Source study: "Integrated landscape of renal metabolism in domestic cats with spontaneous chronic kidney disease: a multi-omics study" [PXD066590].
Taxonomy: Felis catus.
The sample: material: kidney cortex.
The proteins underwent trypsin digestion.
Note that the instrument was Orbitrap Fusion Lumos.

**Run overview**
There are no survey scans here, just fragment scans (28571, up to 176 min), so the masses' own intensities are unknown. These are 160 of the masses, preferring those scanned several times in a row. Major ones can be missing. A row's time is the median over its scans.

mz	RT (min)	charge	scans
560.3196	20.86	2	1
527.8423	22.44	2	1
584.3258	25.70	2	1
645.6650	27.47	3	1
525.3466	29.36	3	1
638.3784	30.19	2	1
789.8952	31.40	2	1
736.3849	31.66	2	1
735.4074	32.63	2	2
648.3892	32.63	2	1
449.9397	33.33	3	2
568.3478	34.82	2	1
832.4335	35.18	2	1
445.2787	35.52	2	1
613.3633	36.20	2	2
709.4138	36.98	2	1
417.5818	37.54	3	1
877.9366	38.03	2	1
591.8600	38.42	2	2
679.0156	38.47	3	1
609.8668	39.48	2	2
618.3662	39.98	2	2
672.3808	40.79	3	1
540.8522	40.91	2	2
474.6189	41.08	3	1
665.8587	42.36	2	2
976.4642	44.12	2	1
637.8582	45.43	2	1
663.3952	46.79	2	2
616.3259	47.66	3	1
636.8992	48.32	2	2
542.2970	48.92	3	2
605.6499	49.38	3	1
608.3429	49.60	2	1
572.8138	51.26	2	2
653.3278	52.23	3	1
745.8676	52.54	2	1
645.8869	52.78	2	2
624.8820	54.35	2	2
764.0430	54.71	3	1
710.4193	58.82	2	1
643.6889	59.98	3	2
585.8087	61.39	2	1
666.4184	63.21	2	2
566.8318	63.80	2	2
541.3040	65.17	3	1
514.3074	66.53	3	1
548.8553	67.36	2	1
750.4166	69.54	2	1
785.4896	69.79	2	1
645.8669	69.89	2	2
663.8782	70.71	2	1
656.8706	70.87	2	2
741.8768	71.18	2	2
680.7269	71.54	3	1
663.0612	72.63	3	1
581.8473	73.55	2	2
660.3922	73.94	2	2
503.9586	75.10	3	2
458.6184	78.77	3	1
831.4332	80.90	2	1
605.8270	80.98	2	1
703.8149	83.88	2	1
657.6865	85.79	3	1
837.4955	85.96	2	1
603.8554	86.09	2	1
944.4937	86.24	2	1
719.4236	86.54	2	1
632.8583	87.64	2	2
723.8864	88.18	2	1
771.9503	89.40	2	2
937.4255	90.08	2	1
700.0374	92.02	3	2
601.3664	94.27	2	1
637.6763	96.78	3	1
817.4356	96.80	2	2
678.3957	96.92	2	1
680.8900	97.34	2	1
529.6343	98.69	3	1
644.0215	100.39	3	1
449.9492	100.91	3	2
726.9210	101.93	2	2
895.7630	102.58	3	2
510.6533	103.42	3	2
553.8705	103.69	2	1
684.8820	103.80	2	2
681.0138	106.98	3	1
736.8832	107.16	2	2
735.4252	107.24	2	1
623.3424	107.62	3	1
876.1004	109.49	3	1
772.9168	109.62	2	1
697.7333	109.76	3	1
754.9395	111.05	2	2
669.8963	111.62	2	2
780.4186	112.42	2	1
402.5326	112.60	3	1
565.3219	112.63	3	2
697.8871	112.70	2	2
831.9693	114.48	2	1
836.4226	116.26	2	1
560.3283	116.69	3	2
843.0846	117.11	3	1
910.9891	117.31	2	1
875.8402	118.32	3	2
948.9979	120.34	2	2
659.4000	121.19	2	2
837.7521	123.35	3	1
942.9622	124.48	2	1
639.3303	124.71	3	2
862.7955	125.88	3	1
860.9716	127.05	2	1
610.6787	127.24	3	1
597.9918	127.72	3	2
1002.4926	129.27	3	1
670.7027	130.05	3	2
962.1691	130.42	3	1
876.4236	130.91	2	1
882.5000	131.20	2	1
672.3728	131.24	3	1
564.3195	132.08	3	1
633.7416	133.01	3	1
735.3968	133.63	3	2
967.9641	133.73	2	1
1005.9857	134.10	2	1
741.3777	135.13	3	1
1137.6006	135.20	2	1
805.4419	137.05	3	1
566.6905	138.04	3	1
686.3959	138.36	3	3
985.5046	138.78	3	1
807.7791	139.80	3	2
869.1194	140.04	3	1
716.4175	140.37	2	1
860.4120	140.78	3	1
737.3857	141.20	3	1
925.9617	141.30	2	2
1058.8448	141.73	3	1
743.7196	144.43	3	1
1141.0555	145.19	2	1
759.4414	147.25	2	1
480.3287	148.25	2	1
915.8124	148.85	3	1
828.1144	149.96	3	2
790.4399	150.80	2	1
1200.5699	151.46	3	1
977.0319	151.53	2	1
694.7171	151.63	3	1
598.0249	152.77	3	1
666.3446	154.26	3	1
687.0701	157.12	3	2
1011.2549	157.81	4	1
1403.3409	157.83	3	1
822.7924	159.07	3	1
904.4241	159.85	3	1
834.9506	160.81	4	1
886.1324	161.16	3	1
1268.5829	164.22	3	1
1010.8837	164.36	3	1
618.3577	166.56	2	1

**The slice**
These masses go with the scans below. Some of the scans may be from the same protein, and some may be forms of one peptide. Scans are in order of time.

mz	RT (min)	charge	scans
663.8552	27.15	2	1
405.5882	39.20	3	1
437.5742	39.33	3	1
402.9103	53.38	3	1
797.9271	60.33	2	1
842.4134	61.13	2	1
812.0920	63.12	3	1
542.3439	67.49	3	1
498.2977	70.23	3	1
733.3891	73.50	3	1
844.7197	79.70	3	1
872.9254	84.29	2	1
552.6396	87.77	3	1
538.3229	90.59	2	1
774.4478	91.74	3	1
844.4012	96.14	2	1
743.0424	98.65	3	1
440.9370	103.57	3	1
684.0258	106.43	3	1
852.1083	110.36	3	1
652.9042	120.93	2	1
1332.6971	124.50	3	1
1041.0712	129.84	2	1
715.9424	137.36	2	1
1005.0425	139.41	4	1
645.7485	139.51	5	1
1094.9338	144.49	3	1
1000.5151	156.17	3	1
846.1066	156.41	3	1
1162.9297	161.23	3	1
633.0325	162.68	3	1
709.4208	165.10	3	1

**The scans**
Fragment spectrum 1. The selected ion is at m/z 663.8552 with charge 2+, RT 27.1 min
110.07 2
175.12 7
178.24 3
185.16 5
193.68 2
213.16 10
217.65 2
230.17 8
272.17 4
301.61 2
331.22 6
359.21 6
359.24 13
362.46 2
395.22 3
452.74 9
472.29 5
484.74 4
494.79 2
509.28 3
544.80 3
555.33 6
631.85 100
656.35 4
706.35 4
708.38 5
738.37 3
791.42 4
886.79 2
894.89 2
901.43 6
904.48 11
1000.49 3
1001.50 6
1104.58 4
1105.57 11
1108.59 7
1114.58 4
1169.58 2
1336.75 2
Top hit: (tmt)-ELM(ox)PHDLAR - 0.98
Source protein: Trifunctional enzyme subunit beta, mitochondrial (HADHB, A0ABI7XL76)
Ions assigned: 175.12 y1 | 359.24 y3 | 708.38 y6 | 359.21 b1 | 472.29 b2 | 484.74 b6(2+) | 791.42 y7-64 | 555.33 b3-64 | 331.22 a1 | 631.85 precursor-64(2+) | 110.07 imm H | 230.17 tag ion

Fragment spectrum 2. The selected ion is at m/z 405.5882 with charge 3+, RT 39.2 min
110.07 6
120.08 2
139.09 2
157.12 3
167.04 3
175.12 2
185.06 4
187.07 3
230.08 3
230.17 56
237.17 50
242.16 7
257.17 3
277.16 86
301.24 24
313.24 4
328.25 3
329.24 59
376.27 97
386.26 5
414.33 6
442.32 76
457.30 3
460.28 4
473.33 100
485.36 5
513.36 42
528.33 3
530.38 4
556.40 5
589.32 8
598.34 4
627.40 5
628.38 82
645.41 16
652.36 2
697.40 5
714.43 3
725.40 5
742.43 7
Top hit: (tmt)-VLADNPK(tmt) - 0.99
Source protein: Enoyl-CoA delta isomerase 1 (ECI1, A0ABI7WFY7)
Ions assigned: 376.27 y1 | 473.33 y2 | 237.17 y2(2+) | 329.24 b1 | 442.32 b2 | 513.36 b3 | 628.38 b4 | 742.43 b5 | 725.40 b5-17 | 301.24 a1 | 414.33 a2 | 485.36 a3 | 714.43 a5 | 187.07 internal AD | 230.08 internal DN | 230.17 tag ion

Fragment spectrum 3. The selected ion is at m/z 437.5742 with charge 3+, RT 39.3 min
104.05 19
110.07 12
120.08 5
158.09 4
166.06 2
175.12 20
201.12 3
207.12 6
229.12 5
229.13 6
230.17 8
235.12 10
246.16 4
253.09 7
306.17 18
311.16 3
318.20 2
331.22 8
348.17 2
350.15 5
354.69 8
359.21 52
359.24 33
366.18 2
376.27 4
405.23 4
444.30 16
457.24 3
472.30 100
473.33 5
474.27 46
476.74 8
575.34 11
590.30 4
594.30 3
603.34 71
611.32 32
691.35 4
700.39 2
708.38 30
Compared with scan 1, the neutral mass is about 16.00 Da lighter. The peaks in common include that scan's b1, b2, y1, y3 and y6. Moved by the same mass, divided by the ion's charge: scan 1's b6(2+) to 476.74.
Top hit: (tmt)-ELMPHDLAR - 0.99
Source protein: Trifunctional enzyme subunit beta, mitochondrial (HADHB, A0ABI7XL76)
Ions assigned: 175.12 y1 | 246.16 y2 | 359.24 y3 | 474.27 y4 | 611.32 y5 | 306.17 y5(2+) | 708.38 y6 | 354.69 y6(2+) | 359.21 b1 | 472.30 b2 | 603.34 b3 | 700.39 b4 | 476.74 b6(2+) | 158.09 y1-17 | 229.13 y2-17 | 457.24 y4-17 | 594.30 y5-17 | 691.35 y6-17 | 331.22 a1 | 444.30 a2 | 575.34 a3 | 201.12 internal DL-28 | 207.12 internal PH-28 | 229.12 internal DL | 235.12 internal PH | 253.09 internal HD | 350.15 internal PHD | 366.18 internal HDL | 104.05 imm M | 110.07 imm H | 230.17 tag ion

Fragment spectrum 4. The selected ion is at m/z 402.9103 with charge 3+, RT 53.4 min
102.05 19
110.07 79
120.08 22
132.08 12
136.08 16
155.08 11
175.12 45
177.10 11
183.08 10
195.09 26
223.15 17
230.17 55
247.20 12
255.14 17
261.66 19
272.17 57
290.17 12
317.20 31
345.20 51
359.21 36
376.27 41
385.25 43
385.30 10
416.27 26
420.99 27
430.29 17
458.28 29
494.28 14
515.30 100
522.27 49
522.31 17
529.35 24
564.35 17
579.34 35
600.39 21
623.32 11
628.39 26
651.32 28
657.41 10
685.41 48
Top hit: (tmt)-DLGLGHLPR - 0.99
Source protein: Ribosomal RNA processing 12 homolog (RRP12, A0ABI7Y005)
Ions assigned: 175.12 y1 | 272.17 y2 | 385.25 y3 | 522.31 y4 | 261.66 y4(2+) | 579.34 y5 | 290.17 y5(2+) | 345.20 b1 | 458.28 b2 | 515.30 b3 | 628.39 b4 | 685.41 b5 | 255.14 y2-17 | 317.20 a1 | 430.29 a2 | 600.39 a4 | 657.41 a5 | 195.09 internal GH | 110.07 imm H | 230.17 tag ion

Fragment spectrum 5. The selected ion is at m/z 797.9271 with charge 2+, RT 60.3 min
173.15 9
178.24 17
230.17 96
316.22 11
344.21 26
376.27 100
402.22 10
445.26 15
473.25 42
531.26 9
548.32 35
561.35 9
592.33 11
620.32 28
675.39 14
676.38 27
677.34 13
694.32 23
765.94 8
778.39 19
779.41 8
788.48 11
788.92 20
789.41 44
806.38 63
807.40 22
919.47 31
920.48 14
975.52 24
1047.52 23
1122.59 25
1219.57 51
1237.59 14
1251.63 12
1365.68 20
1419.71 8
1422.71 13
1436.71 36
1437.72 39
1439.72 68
Top hit: (tmt)-NEFGEIQGDK(tmt) - 0.99
Source protein: Protein-glutamine gamma-glutamyltransferase 2 (TGM2, A0ABI7XZM1)
Ions assigned: 376.27 y1 | 548.32 y3 | 676.38 y4 | 975.52 y7 | 1122.59 y8 | 1251.63 y9 | 344.21 b1 | 473.25 b2 | 620.32 b3 | 677.34 b4 | 806.38 b5 | 919.47 b6 | 1047.52 b7 | 1219.57 b9 | 316.22 a1 | 445.26 a2 | 592.33 a3 | 778.39 a5 | 788.92 precursor-18(2+) | 789.41 precursor-17(2+) | 230.17 tag ion

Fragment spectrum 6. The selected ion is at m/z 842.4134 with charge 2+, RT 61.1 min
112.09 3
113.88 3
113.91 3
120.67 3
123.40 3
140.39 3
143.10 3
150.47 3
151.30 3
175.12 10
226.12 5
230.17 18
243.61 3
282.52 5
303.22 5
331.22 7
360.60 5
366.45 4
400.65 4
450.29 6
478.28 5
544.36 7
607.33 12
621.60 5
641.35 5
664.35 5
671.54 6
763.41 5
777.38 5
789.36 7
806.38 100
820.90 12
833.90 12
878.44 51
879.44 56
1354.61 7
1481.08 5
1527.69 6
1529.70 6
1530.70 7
Top hit: unassigned

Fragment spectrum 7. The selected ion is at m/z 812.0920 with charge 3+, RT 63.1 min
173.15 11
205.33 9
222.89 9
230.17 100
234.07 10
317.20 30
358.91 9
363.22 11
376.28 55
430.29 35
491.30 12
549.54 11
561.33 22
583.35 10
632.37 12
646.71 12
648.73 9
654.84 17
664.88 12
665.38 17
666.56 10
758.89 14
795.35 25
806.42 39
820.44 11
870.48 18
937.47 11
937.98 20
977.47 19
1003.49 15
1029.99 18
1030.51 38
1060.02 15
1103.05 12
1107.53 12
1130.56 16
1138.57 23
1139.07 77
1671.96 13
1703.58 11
Top hit: (tmt)-SLMASEEEYSTK(tmt)EDK(tmt) - 0.99
Source protein: a variant or close relative of Tropomyosin 1 (TPM1, A0ABI7YX75)
Ions assigned: 376.28 y1 | 491.30 y2 | 583.35 y6(2+) | 664.88 y7(2+) | 937.47 y12(2+) | 317.20 b1 | 430.29 b2 | 561.33 b3 | 632.37 b4 | 977.47 b7 | 1029.99 b14(2+) | 806.42 precursor-17(3+) | 230.17 tag ion | 665.38 y7(2+) M+1 | 937.98 y12(2+) M+1 | 1030.51 b14(2+) M+1

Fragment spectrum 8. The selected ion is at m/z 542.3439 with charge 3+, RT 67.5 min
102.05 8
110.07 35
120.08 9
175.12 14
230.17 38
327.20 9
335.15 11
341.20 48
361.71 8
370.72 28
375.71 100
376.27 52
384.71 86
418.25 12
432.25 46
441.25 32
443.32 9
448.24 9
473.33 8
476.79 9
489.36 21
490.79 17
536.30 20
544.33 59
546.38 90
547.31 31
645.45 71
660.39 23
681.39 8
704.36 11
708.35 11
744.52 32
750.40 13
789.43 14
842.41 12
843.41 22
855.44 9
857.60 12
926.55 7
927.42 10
Top hit: (tmt)-SINHSLVVGLK(tmt) - 0.99
Source protein: Protein-glutamine gamma-glutamyltransferase 2 (TGM2, A0ABI7XZM1)
Ions assigned: 376.27 y1 | 489.36 y2 | 546.38 y3 | 645.45 y4 | 744.52 y5 | 857.60 y6 | 544.33 b3 | 681.39 b4 | 341.20 b4(2+) | 384.71 b5(2+) | 441.25 b6(2+) | 490.79 b7(2+) | 750.40 b5-18 | 375.71 b5-18(2+) | 432.25 b6-18(2+) | 110.07 imm H | 230.17 tag ion

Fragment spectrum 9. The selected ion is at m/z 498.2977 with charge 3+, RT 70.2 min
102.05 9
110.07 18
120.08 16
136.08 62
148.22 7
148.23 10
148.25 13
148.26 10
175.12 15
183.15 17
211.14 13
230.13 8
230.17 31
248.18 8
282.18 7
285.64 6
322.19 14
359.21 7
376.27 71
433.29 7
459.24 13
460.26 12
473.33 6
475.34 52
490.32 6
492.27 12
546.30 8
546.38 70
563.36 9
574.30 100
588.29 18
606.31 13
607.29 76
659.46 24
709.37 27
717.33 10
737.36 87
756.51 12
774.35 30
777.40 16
Top hit: (tmt)-ETNYPLAVK(tmt) - 0.99
Source protein: Triosephosphate isomerase (USP5, A0ABI7XRR2)
Ions assigned: 376.27 y1 | 475.34 y2 | 546.38 y3 | 659.46 y4 | 756.51 y5 | 359.21 b1 | 460.26 b2 | 574.30 b3 | 737.36 b4 | 546.30 a3 | 709.37 a4 | 183.15 internal PL-28 | 211.14 internal PL | 282.18 internal PLA | 102.05 imm E | 136.08 imm Y | 230.17 tag ion

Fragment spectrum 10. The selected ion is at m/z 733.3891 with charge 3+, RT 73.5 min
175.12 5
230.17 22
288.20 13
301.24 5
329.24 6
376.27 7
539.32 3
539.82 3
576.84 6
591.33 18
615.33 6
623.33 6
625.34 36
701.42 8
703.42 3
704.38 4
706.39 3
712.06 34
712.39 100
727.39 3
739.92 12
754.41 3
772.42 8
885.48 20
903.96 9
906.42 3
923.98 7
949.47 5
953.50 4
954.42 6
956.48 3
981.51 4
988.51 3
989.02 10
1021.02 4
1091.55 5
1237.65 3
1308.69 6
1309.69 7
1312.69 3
Top hit: no peptide assigned

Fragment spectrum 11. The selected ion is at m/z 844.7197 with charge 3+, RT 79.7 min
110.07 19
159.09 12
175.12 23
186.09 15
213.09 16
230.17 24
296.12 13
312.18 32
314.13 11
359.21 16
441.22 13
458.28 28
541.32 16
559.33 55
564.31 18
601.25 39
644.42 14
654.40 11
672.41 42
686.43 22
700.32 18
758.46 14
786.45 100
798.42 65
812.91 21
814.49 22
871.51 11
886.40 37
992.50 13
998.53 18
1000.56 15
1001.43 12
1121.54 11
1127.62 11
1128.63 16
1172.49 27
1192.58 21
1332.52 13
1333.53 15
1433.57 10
Top hit: (tmt)-EVTINPDTTC(cam)GNDWVC(cam)EHR - 0.99
Source protein: Alpha-amylase (AMY2B, A0ABI7Y2T0)
Ions assigned: 175.12 y1 | 312.18 y2 | 441.22 y3 | 601.25 y4 | 700.32 y5 | 886.40 y6 | 1001.43 y7 | 1172.49 y9 | 1332.52 y10 | 1433.57 y11 | 359.21 b1 | 458.28 b2 | 559.33 b3 | 672.41 b4 | 786.45 b5 | 998.53 b7 | 541.32 b3-18 | 654.40 b4-18 | 644.42 a4 | 758.46 a5 | 213.09 internal PD | 296.12 internal PDT-18 | 314.13 internal PDT | 110.07 imm H | 159.09 imm W | 230.17 tag ion | 1333.53 y10 M+1
Apparently also in the isolation window: (tmt)-LTLEQGQQLVAEGHPGAGQAAAR (3+, m/z 844.46): 686.43 b4 | 798.42 y9 | 814.49 b5 | 871.51 b6 | 992.50 y11 | 1121.54 y12 | 1127.62 b8 | 1192.58 y13

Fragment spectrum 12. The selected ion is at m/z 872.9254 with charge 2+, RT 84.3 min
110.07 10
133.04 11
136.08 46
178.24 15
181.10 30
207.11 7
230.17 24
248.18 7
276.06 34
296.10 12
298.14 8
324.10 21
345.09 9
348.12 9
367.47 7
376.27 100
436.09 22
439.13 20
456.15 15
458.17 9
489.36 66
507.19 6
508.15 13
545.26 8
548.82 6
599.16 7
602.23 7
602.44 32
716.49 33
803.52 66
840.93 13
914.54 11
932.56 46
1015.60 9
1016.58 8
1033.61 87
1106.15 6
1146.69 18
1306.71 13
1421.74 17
Top hit: YC(cam)DC(cam)LTESNLIK(tmt) - 0.99
Source protein: Protein-glutamine gamma-glutamyltransferase 2 (TGM2, A0ABI7XZM1)
Ions assigned: 376.27 y1 | 489.36 y2 | 602.44 y3 | 716.49 y4 | 803.52 y5 | 932.56 y6 | 1033.61 y7 | 1146.69 y8 | 1306.71 y9 | 1421.74 y10 | 324.10 b2 | 439.13 b3 | 599.16 b4 | 914.54 y6-18 | 1015.60 y7-18 | 1016.58 y7-17 | 296.10 a2 | 276.06 internal C(cam)D | 436.09 internal C(cam)DC(cam) | 133.04 imm C(cam) | 136.08 imm Y | 230.17 tag ion

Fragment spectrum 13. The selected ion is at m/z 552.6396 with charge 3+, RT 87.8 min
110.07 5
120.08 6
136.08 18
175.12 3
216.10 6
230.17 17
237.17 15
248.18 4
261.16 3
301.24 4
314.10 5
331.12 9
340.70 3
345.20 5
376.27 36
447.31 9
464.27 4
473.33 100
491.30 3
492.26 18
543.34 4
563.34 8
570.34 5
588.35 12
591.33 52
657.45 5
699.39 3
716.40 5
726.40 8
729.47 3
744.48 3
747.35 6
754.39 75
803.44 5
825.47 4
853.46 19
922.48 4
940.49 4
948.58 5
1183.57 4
Top hit: (tmt)-DFVYVSQDPK(tmt) - 0.99
Source protein: Trifunctional enzyme subunit beta, mitochondrial (HADHB, A0ABI7XL76)
Ions assigned: 376.27 y1 | 473.33 y2 | 237.17 y2(2+) | 588.35 y3 | 803.44 y5 | 345.20 b1 | 492.26 b2 | 591.33 b3 | 754.39 b4 | 853.46 b5 | 940.49 b6 | 1183.57 b8 | 570.34 y3-18 | 699.39 y4-17 | 922.48 b6-18 | 464.27 a2 | 563.34 a3 | 726.40 a4 | 825.47 a5 | 216.10 internal SQ | 331.12 internal SQD | 120.08 imm F | 136.08 imm Y | 230.17 tag ion

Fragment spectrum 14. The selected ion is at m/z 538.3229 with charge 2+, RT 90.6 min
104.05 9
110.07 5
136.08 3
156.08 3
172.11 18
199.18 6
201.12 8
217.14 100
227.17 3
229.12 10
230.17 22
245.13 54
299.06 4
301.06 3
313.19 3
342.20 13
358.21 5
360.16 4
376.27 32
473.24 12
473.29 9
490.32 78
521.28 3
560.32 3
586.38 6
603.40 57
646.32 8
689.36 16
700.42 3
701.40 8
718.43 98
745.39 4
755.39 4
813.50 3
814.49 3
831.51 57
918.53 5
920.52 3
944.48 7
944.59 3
Top hit: MLLDLNK(tmt) - 0.99
Source protein: Trifunctional enzyme subunit beta, mitochondrial (HADHB, A0ABI7XL76)
Ions assigned: 376.27 y1 | 490.32 y2 | 603.40 y3 | 718.43 y4 | 831.51 y5 | 944.59 y6 | 245.13 b2 | 358.21 b3 | 473.24 b4 | 473.29 y2-17 | 586.38 y3-17 | 700.42 y4-18 | 701.40 y4-17 | 813.50 y5-18 | 814.49 y5-17 | 217.14 a2 | 199.18 internal LL-28 | 201.12 internal LD-28 | 227.17 internal LL | 229.12 internal LD | 342.20 internal LLD | 104.05 imm M | 230.17 tag ion

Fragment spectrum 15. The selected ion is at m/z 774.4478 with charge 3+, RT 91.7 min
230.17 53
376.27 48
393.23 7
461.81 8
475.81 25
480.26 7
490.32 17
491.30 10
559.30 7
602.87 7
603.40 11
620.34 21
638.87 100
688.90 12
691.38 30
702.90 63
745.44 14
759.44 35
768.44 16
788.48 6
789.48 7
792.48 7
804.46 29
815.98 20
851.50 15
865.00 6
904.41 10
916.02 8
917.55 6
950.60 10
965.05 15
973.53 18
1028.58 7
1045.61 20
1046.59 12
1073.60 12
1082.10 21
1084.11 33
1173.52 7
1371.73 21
Top hit: (tmt)-YSLK(tmt)PNDQILAEDK(tmt) - 0.99
Source protein: Adenosine kinase (ADK, A0ABI8A0C3)
Ions assigned: 376.27 y1 | 491.30 y2 | 620.34 y3 | 691.38 y4 | 804.46 y5 | 917.55 y6 | 1045.61 y7 | 1371.73 y10 | 865.00 y11(2+) | 965.05 y13(2+) | 393.23 b1 | 480.26 b2 | 950.60 b4 | 475.81 b4(2+) | 638.87 b7(2+) | 702.90 b8(2+) | 759.44 b9(2+) | 815.98 b10(2+) | 851.50 b11(2+) | 916.02 b12(2+) | 973.53 b13(2+) | 1028.58 y7-17 | 768.44 precursor-18(3+) | 230.17 tag ion

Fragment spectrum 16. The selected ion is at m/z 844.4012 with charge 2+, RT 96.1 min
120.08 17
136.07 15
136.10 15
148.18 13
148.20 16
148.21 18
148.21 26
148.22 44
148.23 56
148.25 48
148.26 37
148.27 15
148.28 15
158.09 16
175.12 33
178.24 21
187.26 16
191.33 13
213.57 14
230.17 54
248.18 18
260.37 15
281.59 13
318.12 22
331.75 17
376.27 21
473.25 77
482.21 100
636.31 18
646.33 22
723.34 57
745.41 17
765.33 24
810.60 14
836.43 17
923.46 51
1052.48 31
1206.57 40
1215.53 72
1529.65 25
Top hit: (tmt)-QDYSISPADFC(cam)R - 0.99
Source protein: Mitochondrial Rho GTPase (RHOT1, A0ABI8A565)
Ions assigned: 175.12 y1 | 482.21 y3 | 765.33 y6 | 1052.48 y9 | 1215.53 y10 | 473.25 b2 | 636.31 b3 | 723.34 b4 | 836.43 b5 | 923.46 b6 | 1206.57 b9 | 158.09 y1-17 | 318.12 y2-17 | 120.08 imm F | 136.07 imm Y | 230.17 tag ion

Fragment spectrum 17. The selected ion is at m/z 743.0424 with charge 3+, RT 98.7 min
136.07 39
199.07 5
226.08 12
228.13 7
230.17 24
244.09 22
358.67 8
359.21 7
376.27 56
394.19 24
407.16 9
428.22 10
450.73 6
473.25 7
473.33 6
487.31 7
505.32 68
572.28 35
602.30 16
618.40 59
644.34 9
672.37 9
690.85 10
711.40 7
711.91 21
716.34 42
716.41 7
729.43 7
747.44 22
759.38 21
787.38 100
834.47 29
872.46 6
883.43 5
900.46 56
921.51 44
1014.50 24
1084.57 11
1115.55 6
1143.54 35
Top hit: (tmt)-ENENAINEYSSELEK(tmt) - 0.99
Source protein: Fibrinogen beta chain (FGB, A0ABI7Z0Z5)
Ions assigned: 376.27 y1 | 505.32 y2 | 618.40 y3 | 747.44 y4 | 834.47 y5 | 921.51 y6 | 1084.57 y7 | 359.21 b1 | 473.25 b2 | 602.30 b3 | 716.34 b4 | 787.38 b5 | 900.46 b6 | 1014.50 b7 | 1143.54 b8 | 487.31 y2-18 | 729.43 y4-18 | 883.43 b6-17 | 759.38 a5 | 872.46 a6 | 1115.55 a8 | 226.08 internal NE-18 | 228.13 internal IN | 244.09 internal NE | 407.16 internal NEY | 136.07 imm Y | 230.17 tag ion

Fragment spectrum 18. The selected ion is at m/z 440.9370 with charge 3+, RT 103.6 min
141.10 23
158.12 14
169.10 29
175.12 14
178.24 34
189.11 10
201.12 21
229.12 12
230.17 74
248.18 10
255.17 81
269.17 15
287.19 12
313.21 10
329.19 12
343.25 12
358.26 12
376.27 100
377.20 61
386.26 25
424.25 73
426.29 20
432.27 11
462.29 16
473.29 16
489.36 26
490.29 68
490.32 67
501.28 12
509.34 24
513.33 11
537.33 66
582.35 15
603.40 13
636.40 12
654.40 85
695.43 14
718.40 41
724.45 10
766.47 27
Compared with scan 14, this peptide measures about 245.16 Da heavier. Recurring here: scan 14's y1, y2 and y3. Shifted by that mass: that scan's b2 to 490.29, b4 to 718.40.
Top hit: (tmt)-M(ox)LLDLNK(tmt) - 0.99
Source protein: Trifunctional enzyme subunit beta, mitochondrial (HADHB, A0ABI7XL76)
Ions assigned: 376.27 y1 | 490.32 y2 | 603.40 y3 | 377.20 b1 | 490.29 b2 | 718.40 b4 | 358.26 y1-18 | 473.29 y2-17 | 426.29 b2-64 | 654.40 b4-64 | 462.29 a2 | 230.17 tag ion

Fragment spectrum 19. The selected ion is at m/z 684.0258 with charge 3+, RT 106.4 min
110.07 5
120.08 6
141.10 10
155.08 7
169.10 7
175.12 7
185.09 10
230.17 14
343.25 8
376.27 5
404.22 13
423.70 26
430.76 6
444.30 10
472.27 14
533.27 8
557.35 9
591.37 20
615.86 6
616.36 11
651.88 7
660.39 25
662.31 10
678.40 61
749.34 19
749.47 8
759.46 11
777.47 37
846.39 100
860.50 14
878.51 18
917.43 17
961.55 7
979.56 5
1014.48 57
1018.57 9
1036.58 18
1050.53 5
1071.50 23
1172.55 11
Top hit: (tmt)-LTFSVTTGPAPSEEAGTR - 0.99
Source protein: Protein-glutamine gamma-glutamyltransferase 2 (TGM2, A0ABI7XZM1)
Ions assigned: 175.12 y1 | 404.22 y4 | 533.27 y5 | 662.31 y6 | 749.34 y7 | 846.39 y8 | 423.70 y8(2+) | 917.43 y9 | 1014.48 y10 | 1071.50 y11 | 1172.55 y12 | 343.25 b1 | 444.30 b2 | 591.37 b3 | 678.40 b4 | 777.47 b5 | 878.51 b6 | 979.56 b7 | 1036.58 b8 | 660.39 b4-18 | 759.46 b5-18 | 860.50 b6-18 | 961.55 b7-18 | 1018.57 b8-18 | 749.47 a5 | 141.10 internal PA-28 | 155.08 internal GP | 169.10 internal PA | 185.09 internal PS | 120.08 imm F | 230.17 tag ion

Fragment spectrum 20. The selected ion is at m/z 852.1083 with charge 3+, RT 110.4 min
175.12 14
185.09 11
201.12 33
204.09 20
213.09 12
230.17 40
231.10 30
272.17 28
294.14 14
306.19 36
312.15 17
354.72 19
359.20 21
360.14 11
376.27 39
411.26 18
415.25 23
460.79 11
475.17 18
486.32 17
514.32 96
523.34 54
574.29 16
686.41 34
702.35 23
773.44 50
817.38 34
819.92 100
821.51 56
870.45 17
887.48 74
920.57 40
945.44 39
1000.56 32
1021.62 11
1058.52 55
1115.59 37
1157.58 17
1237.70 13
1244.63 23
Top hit: (tmt)-GQVPPLVTTDC(cam)VIQDQGSASPR - 0.99
Source protein: SEC24 homolog D, COPII coat complex component (SEC24D, A0ABI7XND6)
Ions assigned: 175.12 y1 | 272.17 y2 | 359.20 y3 | 574.29 y6 | 702.35 y7 | 817.38 y8 | 945.44 y9 | 1058.52 y10 | 1157.58 y11 | 415.25 b2 | 514.32 b3 | 821.51 b6 | 920.57 b7 | 1021.62 b8 | 1237.70 b10 | 486.32 a3 | 185.09 internal SP | 201.12 internal VT | 411.26 internal PLVT | 230.17 tag ion

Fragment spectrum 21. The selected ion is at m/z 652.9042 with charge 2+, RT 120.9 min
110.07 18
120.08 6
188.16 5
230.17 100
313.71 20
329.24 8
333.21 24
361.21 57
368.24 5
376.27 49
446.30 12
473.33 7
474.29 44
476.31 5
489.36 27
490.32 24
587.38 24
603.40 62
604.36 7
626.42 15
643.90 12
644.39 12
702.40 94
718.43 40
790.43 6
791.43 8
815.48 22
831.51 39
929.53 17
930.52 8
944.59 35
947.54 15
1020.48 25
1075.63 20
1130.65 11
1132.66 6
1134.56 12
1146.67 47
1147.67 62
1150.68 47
Compared with scan 14, this peptide measures about 229.16 Da heavier. Recurring here: scan 14's y1, y2, y3, y4, y5 and y6. Shifted by that mass: that scan's b2 to 474.29, b3 to 587.38, b4 to 702.40.
Top hit: (tmt)-MLLDLNK(tmt) - 0.99
Source protein: Trifunctional enzyme subunit beta, mitochondrial (HADHB, A0ABI7XL76)
Ions assigned: 376.27 y1 | 490.32 y2 | 603.40 y3 | 718.43 y4 | 831.51 y5 | 944.59 y6 | 361.21 b1 | 474.29 b2 | 587.38 b3 | 702.40 b4 | 815.48 b5 | 929.53 b6 | 333.21 a1 | 446.30 a2 | 643.90 precursor-18(2+) | 644.39 precursor-17(2+) | 230.17 tag ion

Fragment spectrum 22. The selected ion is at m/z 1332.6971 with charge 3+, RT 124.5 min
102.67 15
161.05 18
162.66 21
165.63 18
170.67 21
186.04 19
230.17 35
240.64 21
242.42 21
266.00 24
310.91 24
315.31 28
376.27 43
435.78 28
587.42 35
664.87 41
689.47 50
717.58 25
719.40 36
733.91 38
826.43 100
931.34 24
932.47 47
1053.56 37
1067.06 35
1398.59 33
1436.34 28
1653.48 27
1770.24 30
Top hit: (tmt)-K(tmt)APDAGGC(cam)LHADPDLGVLC(cam)PTGC(cam)QLQDTLVK(tmt) with an M+2 precursor - 0.75; else (tmt)-K(tmt)APDAGGC(cam)LHADPDLGVLC(cam)PTGC(cam)Q(deam)LQDTLVK(tmt) with an M+1 precursor - 0.05; else (tmt)-K(tmt)APDAGGC(cam)LHADPDLGVLC(cam)PTGC(cam)QLQ(deam)DTLVK(tmt) with an M+1 precursor - 0.05
The 1 Da shift has two readings: isotope or deamidation.
Source protein: Fibrinogen beta chain (FGB, A0ABI7Z0Z5)
Ions assigned for the leading candidate: 376.27 y1 | 689.47 y4 | 587.42 b1 | 435.78 b4(2+) | 664.87 b9(2+) | 826.43 b12(2+) | 932.47 b14(2+) | 1067.06 b17(2+) | 230.17 tag ion

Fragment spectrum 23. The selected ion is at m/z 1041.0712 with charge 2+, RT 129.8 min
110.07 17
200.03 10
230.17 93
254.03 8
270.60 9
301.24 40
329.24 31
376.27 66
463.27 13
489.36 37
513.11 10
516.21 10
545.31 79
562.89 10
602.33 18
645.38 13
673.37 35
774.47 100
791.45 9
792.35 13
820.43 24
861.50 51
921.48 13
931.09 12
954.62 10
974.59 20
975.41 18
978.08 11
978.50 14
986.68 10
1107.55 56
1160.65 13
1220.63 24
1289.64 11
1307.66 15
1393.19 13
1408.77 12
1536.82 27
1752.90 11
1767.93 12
Top hit: (tmt)-VTN(deam)GAFTGEISPGMIK(tmt) - 0.98
Source protein: Triosephosphate isomerase (USP5, A0ABI7XRR2)
Ions assigned: 376.27 y1 | 489.36 y2 | 774.47 y5 | 861.50 y6 | 974.59 y7 | 1160.65 y9 | 1408.77 y11 | 1536.82 y13 | 1752.90 y15 | 329.24 b1 | 545.31 b3 | 602.33 b4 | 673.37 b5 | 820.43 b6 | 921.48 b7 | 978.50 b8 | 1107.55 b9 | 1220.63 b10 | 1307.66 b11 | 1289.64 b11-18 | 301.24 a1 | 645.38 a5 | 230.17 tag ion

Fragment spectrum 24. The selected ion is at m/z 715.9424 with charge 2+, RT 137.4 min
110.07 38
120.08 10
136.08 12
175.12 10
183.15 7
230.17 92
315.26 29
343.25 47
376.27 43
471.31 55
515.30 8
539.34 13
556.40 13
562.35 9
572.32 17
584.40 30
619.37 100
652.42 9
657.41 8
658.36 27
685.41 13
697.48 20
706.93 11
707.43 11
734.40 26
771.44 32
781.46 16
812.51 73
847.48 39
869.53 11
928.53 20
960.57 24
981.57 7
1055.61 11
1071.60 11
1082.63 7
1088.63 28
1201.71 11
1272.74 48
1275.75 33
Top hit: (tmt)-IQILDGWK(tmt) - 0.99
Source protein: NAD(P)H dehydrogenase [quinone] 1 (NQO1, A0ABI7WB18)
Ions assigned: 376.27 y1 | 562.35 y2 | 619.37 y3 | 734.40 y4 | 847.48 y5 | 960.57 y6 | 1088.63 y7 | 343.25 b1 | 471.31 b2 | 584.40 b3 | 697.48 b4 | 812.51 b5 | 869.53 b6 | 1055.61 b7 | 1071.60 y7-17 | 315.26 a1 | 556.40 a3 | 706.93 precursor-18(2+) | 707.43 precursor-17(2+) | 230.17 tag ion
Apparently also in the isolation window: (tmt)-EAVELPLTHFELYK(tmt) (3+, m/z 716.41): 539.34 y2 | 652.42 y3 | 658.36 b4 | 771.44 b5 | 781.46 y4 | 928.53 y5 | 981.57 b7 | 1082.63 b8

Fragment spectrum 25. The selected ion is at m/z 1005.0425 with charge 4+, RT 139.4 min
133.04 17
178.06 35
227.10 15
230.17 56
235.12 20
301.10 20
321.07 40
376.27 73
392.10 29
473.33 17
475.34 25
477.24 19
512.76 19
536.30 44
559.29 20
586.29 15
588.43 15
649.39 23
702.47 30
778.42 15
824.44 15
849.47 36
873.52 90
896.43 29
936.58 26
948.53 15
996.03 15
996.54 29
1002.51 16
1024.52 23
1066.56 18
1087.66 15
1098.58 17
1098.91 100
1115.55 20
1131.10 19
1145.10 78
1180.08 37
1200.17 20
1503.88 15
Top hit: (tmt)-EAEPDVTAEAVPGRPVAELQPEVSEVTLPSEALK(tmt) with an M+1 precursor - 0.60
Source protein: Mitochondrial proton/calcium exchanger protein (LETM1, A0ABI7YK53), if the peptide is right
Ions assigned: 376.27 y1 | 873.52 y6 | 1087.66 y8 | 559.29 b3 | 1024.52 b18(2+) | 1145.10 b20(2+) | 230.17 tag ion

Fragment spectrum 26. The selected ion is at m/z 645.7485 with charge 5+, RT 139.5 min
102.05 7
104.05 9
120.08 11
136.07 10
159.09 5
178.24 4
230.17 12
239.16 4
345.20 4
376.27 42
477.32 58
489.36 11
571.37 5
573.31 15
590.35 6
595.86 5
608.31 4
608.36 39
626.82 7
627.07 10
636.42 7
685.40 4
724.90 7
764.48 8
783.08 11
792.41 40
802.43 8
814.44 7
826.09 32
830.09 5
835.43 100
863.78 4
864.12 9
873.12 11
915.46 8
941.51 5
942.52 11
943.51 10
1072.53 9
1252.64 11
Top hit: (tmt)-DIDFLK(tmt)EEEHDRFLEEIMTK(tmt) - 0.99
Source protein: Inosine-5'-monophosphate dehydrogenase (IMPDH2, A0ABI8ASS7)
Ions assigned: 376.27 y1 | 477.32 y2 | 239.16 y2(2+) | 608.36 y3 | 345.20 b1 | 573.31 b3 | 595.86 b6(2+) | 724.90 b8(2+) | 915.46 b11(2+) | 792.41 b15(3+) | 1252.64 b16(2+) | 835.43 b16(3+) | 873.12 b17(3+) | 590.35 y3-18 | 102.05 imm E | 104.05 imm M | 120.08 imm F | 230.17 tag ion

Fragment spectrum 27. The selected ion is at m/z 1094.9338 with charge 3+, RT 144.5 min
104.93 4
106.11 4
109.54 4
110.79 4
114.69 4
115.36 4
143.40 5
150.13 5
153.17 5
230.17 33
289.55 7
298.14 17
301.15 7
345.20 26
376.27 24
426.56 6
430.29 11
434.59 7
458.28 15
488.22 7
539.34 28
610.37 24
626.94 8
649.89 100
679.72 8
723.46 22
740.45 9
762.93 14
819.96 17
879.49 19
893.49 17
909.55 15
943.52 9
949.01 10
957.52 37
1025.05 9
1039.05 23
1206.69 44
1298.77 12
Top hit: (tmt)-DITGPLK(tmt)DPENFQYPAESVLAYK(tmt) - 0.99
Source protein: NAD(P)H dehydrogenase [quinone] 1 (NQO1, A0ABI7WB18)
Ions assigned: 376.27 y1 | 539.34 y2 | 610.37 y3 | 723.46 y4 | 909.55 y6 | 1206.69 y9 | 345.20 b1 | 458.28 b2 | 1298.77 b8 | 649.89 b8(2+) | 762.93 b10(2+) | 819.96 b11(2+) | 893.49 b12(2+) | 957.52 b13(2+) | 1039.05 b14(2+) | 949.01 b13-17(2+) | 430.29 a2 | 298.14 internal PAE | 230.17 tag ion

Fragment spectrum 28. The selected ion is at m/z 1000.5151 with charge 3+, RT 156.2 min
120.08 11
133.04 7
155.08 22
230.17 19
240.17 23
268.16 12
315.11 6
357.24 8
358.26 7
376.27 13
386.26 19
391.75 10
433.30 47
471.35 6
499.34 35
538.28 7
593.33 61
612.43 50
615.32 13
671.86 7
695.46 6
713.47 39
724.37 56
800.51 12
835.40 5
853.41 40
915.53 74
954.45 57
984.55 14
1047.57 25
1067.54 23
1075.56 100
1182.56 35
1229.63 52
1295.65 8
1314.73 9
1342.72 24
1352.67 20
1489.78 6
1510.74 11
Top hit: (tmt)-GVILTSDC(cam)PGIFSAGLDLTEMC(cam)GK(tmt) - 0.99
Source protein: Enoyl-CoA delta isomerase 1 (ECI1, A0ABI7WFY7)
Ions assigned: 376.27 y1 | 433.30 y2 | 593.33 y3 | 724.37 y4 | 853.41 y5 | 954.45 y6 | 1067.54 y7 | 1182.56 y8 | 1295.65 y9 | 1352.67 y10 | 1510.74 y12 | 386.26 b2 | 499.34 b3 | 612.43 b4 | 713.47 b5 | 800.51 b6 | 915.53 b7 | 1075.56 b8 | 1229.63 b10 | 1342.72 b11 | 1489.78 b12 | 835.40 y5-18 | 695.46 b5-18 | 358.26 a2 | 471.35 a3 | 1047.57 a8 | 1314.73 a11 | 155.08 internal PG | 268.16 internal PGI | 315.11 internal C(cam)PG | 120.08 imm F | 133.04 imm C(cam) | 230.17 tag ion

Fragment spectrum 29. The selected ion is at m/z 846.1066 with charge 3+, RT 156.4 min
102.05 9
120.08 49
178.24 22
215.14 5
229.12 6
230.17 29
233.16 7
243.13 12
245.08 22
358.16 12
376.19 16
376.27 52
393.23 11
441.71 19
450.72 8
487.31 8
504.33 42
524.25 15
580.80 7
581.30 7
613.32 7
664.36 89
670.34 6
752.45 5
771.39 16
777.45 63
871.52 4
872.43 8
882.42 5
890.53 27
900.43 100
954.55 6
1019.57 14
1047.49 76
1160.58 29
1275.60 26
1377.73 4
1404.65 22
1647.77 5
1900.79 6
Top hit: (tmt)-YYGGTEFIDELEILC(cam)QK(tmt) - 0.99
Source protein: Serine hydroxymethyltransferase (SHMT1, A0ABI7XTY9)
Ions assigned: 376.27 y1 | 504.33 y2 | 664.36 y3 | 777.45 y4 | 890.53 y5 | 1019.57 y6 | 393.23 b1 | 613.32 b3 | 670.34 b4 | 771.39 b5 | 900.43 b6 | 1047.49 b7 | 1160.58 b8 | 1275.60 b9 | 1404.65 b10 | 487.31 y2-17 | 882.42 b6-18 | 872.43 a6 | 215.14 internal EL-28 | 229.12 internal ID | 243.13 internal EL | 245.08 internal DE | 358.16 internal IDE | 376.19 internal FID | 102.05 imm E | 120.08 imm F | 230.17 tag ion

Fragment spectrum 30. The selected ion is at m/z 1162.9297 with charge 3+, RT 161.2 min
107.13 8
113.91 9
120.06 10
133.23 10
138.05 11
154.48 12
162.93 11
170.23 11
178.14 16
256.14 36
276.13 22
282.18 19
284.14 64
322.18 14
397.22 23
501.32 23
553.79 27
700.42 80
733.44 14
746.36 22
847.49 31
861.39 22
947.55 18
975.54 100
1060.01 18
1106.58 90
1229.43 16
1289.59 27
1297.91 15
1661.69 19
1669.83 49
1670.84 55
Top hit: (tmt)-TVAAQFQMPWLESVPIAVSNNIDEEELAR - 0.90
Source protein: Nicotinate phosphoribosyltransferase (NAPRT, A0ABI7VUL0)
Ions assigned: 746.36 y6 | 861.39 y7 | 1289.59 y11 | 1669.83 y15 | 501.32 b3 | 700.42 b5 | 847.49 b6 | 975.54 b7 | 1106.58 b8 | 947.55 a7 | 256.14 internal PW-28 | 276.13 internal QF | 282.18 internal PIA | 284.14 internal PW | 397.22 internal PWL | 1670.84 y15 M+1

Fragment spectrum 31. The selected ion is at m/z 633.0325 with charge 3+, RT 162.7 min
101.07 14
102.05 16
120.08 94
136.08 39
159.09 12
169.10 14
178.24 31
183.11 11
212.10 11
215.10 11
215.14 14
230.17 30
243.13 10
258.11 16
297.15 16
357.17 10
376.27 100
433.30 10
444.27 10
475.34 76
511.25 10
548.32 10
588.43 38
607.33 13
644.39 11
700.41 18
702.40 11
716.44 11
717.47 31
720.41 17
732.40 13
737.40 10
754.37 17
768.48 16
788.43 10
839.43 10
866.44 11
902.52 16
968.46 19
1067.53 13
Top hit: VDPAQTVQEVLELVK(tmt) - 0.99
Source protein: Peptidase M20 dimerisation domain-containing protein (PM20D1, A0ABI7XTH0)
Ions assigned: 376.27 y1 | 475.34 y2 | 588.43 y3 | 717.47 y4 | 215.10 b2 | 511.25 b5 | 839.43 b8 | 968.46 b9 | 1067.53 b10 | 297.15 internal PAQ | 357.17 internal VQE | 101.07 imm Q | 102.05 imm E | 230.17 tag ion

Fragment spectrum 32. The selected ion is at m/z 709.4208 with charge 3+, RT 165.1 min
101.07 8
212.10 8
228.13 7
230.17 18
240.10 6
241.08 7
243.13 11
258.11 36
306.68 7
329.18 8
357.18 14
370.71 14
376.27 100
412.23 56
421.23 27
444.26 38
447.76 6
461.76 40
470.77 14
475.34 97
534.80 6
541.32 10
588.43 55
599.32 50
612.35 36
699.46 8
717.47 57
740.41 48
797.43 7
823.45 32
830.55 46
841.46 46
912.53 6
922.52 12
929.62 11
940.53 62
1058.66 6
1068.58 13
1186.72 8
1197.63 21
Compared with scan 31, this peptide measures about 229.16 Da heavier. The peaks in common include that scan's y1, y2, y3 and y4. Moved by the same mass: scan 31's b2 to 444.26, b5 to 740.41, b8 to 1068.58, b9 to 1197.63.
Top hit: (tmt)-VDPAQTVQEVLELVK(tmt) - 0.99
Source protein: Peptidase M20 dimerisation domain-containing protein (PM20D1, A0ABI7XTH0)
Ions assigned: 376.27 y1 | 475.34 y2 | 588.43 y3 | 717.47 y4 | 830.55 y5 | 929.62 y6 | 1058.66 y7 | 1186.72 y8 | 444.26 b2 | 541.32 b3 | 612.35 b4 | 740.41 b5 | 841.46 b6 | 940.53 b7 | 1068.58 b8 | 1197.63 b9 | 699.46 y4-18 | 823.45 b6-18 | 922.52 b7-18 | 912.53 a7 | 228.13 internal VQ | 240.10 internal QE-18 | 243.13 internal LE | 258.11 internal QE | 329.18 internal QTV | 357.18 internal VQE | 101.07 imm Q | 230.17 tag ion

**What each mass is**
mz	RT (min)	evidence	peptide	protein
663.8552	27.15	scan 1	(tmt)-ELM(ox)PHDLAR	HADHB
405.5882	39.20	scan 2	(tmt)-VLADNPK(tmt)	ECI1
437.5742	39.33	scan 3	(tmt)-ELMPHDLAR	HADHB
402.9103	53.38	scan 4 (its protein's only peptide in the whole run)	(tmt)-DLGLGHLPR	RRP12 (rests on one peptide)
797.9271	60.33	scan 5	(tmt)-NEFGEIQGDK(tmt)	TGM2
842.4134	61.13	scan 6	unlabelled	-
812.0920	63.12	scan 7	(tmt)-SLMASEEEYSTK(tmt)EDK(tmt)	a variant or close relative of TPM1
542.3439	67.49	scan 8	(tmt)-SINHSLVVGLK(tmt)	TGM2
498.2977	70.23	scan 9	(tmt)-ETNYPLAVK(tmt)	USP5
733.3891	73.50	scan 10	unlabelled	-
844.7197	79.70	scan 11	(tmt)-EVTINPDTTC(cam)GNDWVC(cam)EHR	AMY2B
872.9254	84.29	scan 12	YC(cam)DC(cam)LTESNLIK(tmt)	TGM2
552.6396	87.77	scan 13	(tmt)-DFVYVSQDPK(tmt)	HADHB
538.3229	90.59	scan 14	MLLDLNK(tmt)	HADHB
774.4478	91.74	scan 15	(tmt)-YSLK(tmt)PNDQILAEDK(tmt)	ADK
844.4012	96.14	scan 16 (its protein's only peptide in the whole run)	(tmt)-QDYSISPADFC(cam)R	RHOT1 (rests on one peptide)
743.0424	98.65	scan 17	(tmt)-ENENAINEYSSELEK(tmt)	FGB
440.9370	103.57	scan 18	(tmt)-M(ox)LLDLNK(tmt)	HADHB
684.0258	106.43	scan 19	(tmt)-LTFSVTTGPAPSEEAGTR	TGM2
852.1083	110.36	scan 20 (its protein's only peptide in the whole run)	(tmt)-GQVPPLVTTDC(cam)VIQDQGSASPR	SEC24D (rests on one peptide)
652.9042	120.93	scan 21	(tmt)-MLLDLNK(tmt)	HADHB
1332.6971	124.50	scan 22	(tmt)-K(tmt)APDAGGC(cam)LHADPDLGVLC(cam)PTGC(cam)QLQDTLVK(tmt) with an M+2 precursor (uncertain)	FGB
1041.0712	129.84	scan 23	(tmt)-VTN(deam)GAFTGEISPGMIK(tmt)	USP5
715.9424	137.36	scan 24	(tmt)-IQILDGWK(tmt)	NQO1
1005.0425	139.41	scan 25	(tmt)-EAEPDVTAEAVPGRPVAELQPEVSEVTLPSEALK(tmt) with an M+1 precursor (uncertain)	LETM1, if the peptide is right
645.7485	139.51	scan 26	(tmt)-DIDFLK(tmt)EEEHDRFLEEIMTK(tmt)	IMPDH2
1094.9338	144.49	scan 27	(tmt)-DITGPLK(tmt)DPENFQYPAESVLAYK(tmt)	NQO1
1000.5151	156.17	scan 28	(tmt)-GVILTSDC(cam)PGIFSAGLDLTEMC(cam)GK(tmt)	ECI1
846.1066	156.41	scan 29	(tmt)-YYGGTEFIDELEILC(cam)QK(tmt)	SHMT1
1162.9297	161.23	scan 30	(tmt)-TVAAQFQMPWLESVPIAVSNNIDEEELAR	NAPRT
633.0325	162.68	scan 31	VDPAQTVQEVLELVK(tmt)	PM20D1
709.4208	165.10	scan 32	(tmt)-VDPAQTVQEVLELVK(tmt)	PM20D1

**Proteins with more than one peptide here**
- Scans 1, 3, 13, 14, 18 and 21: 3 peptides of Trifunctional enzyme subunit beta, mitochondrial (HADHB, A0ABI7XL76). These scans cover residues 108-116, 217-223 and 374-383 of its 509 residues.
- Scans 2 and 28: 2 peptides of Enoyl-CoA delta isomerase 1 (ECI1, A0ABI7WFY7). These scans cover residues 223-246 and 295-301 of its 432 residues.
- Scans 5, 8, 12 and 19: 4 peptides of Protein-glutamine gamma-glutamyltransferase 2 (TGM2, A0ABI7XZM1). These scans cover residues 160-177, 421-430, 518-528 and 654-665 of its 790 residues.
- Scans 9 and 23: 2 peptides of Triosephosphate isomerase (USP5, A0ABI7XRR2). These scans cover residues 272-280 and 911-926 of its 1090 residues.
- Scans 17 and 22: 2 peptides of Fibrinogen beta chain (FGB, A0ABI7Z0Z5). These scans cover residues 128-158 and 204-218 of its 531 residues.
- Scans 24 and 27: 2 peptides of NAD(P)H dehydrogenase [quinone] 1 (NQO1, A0ABI7WB18). These scans cover residues 55-77 and 202-209 of its 274 residues.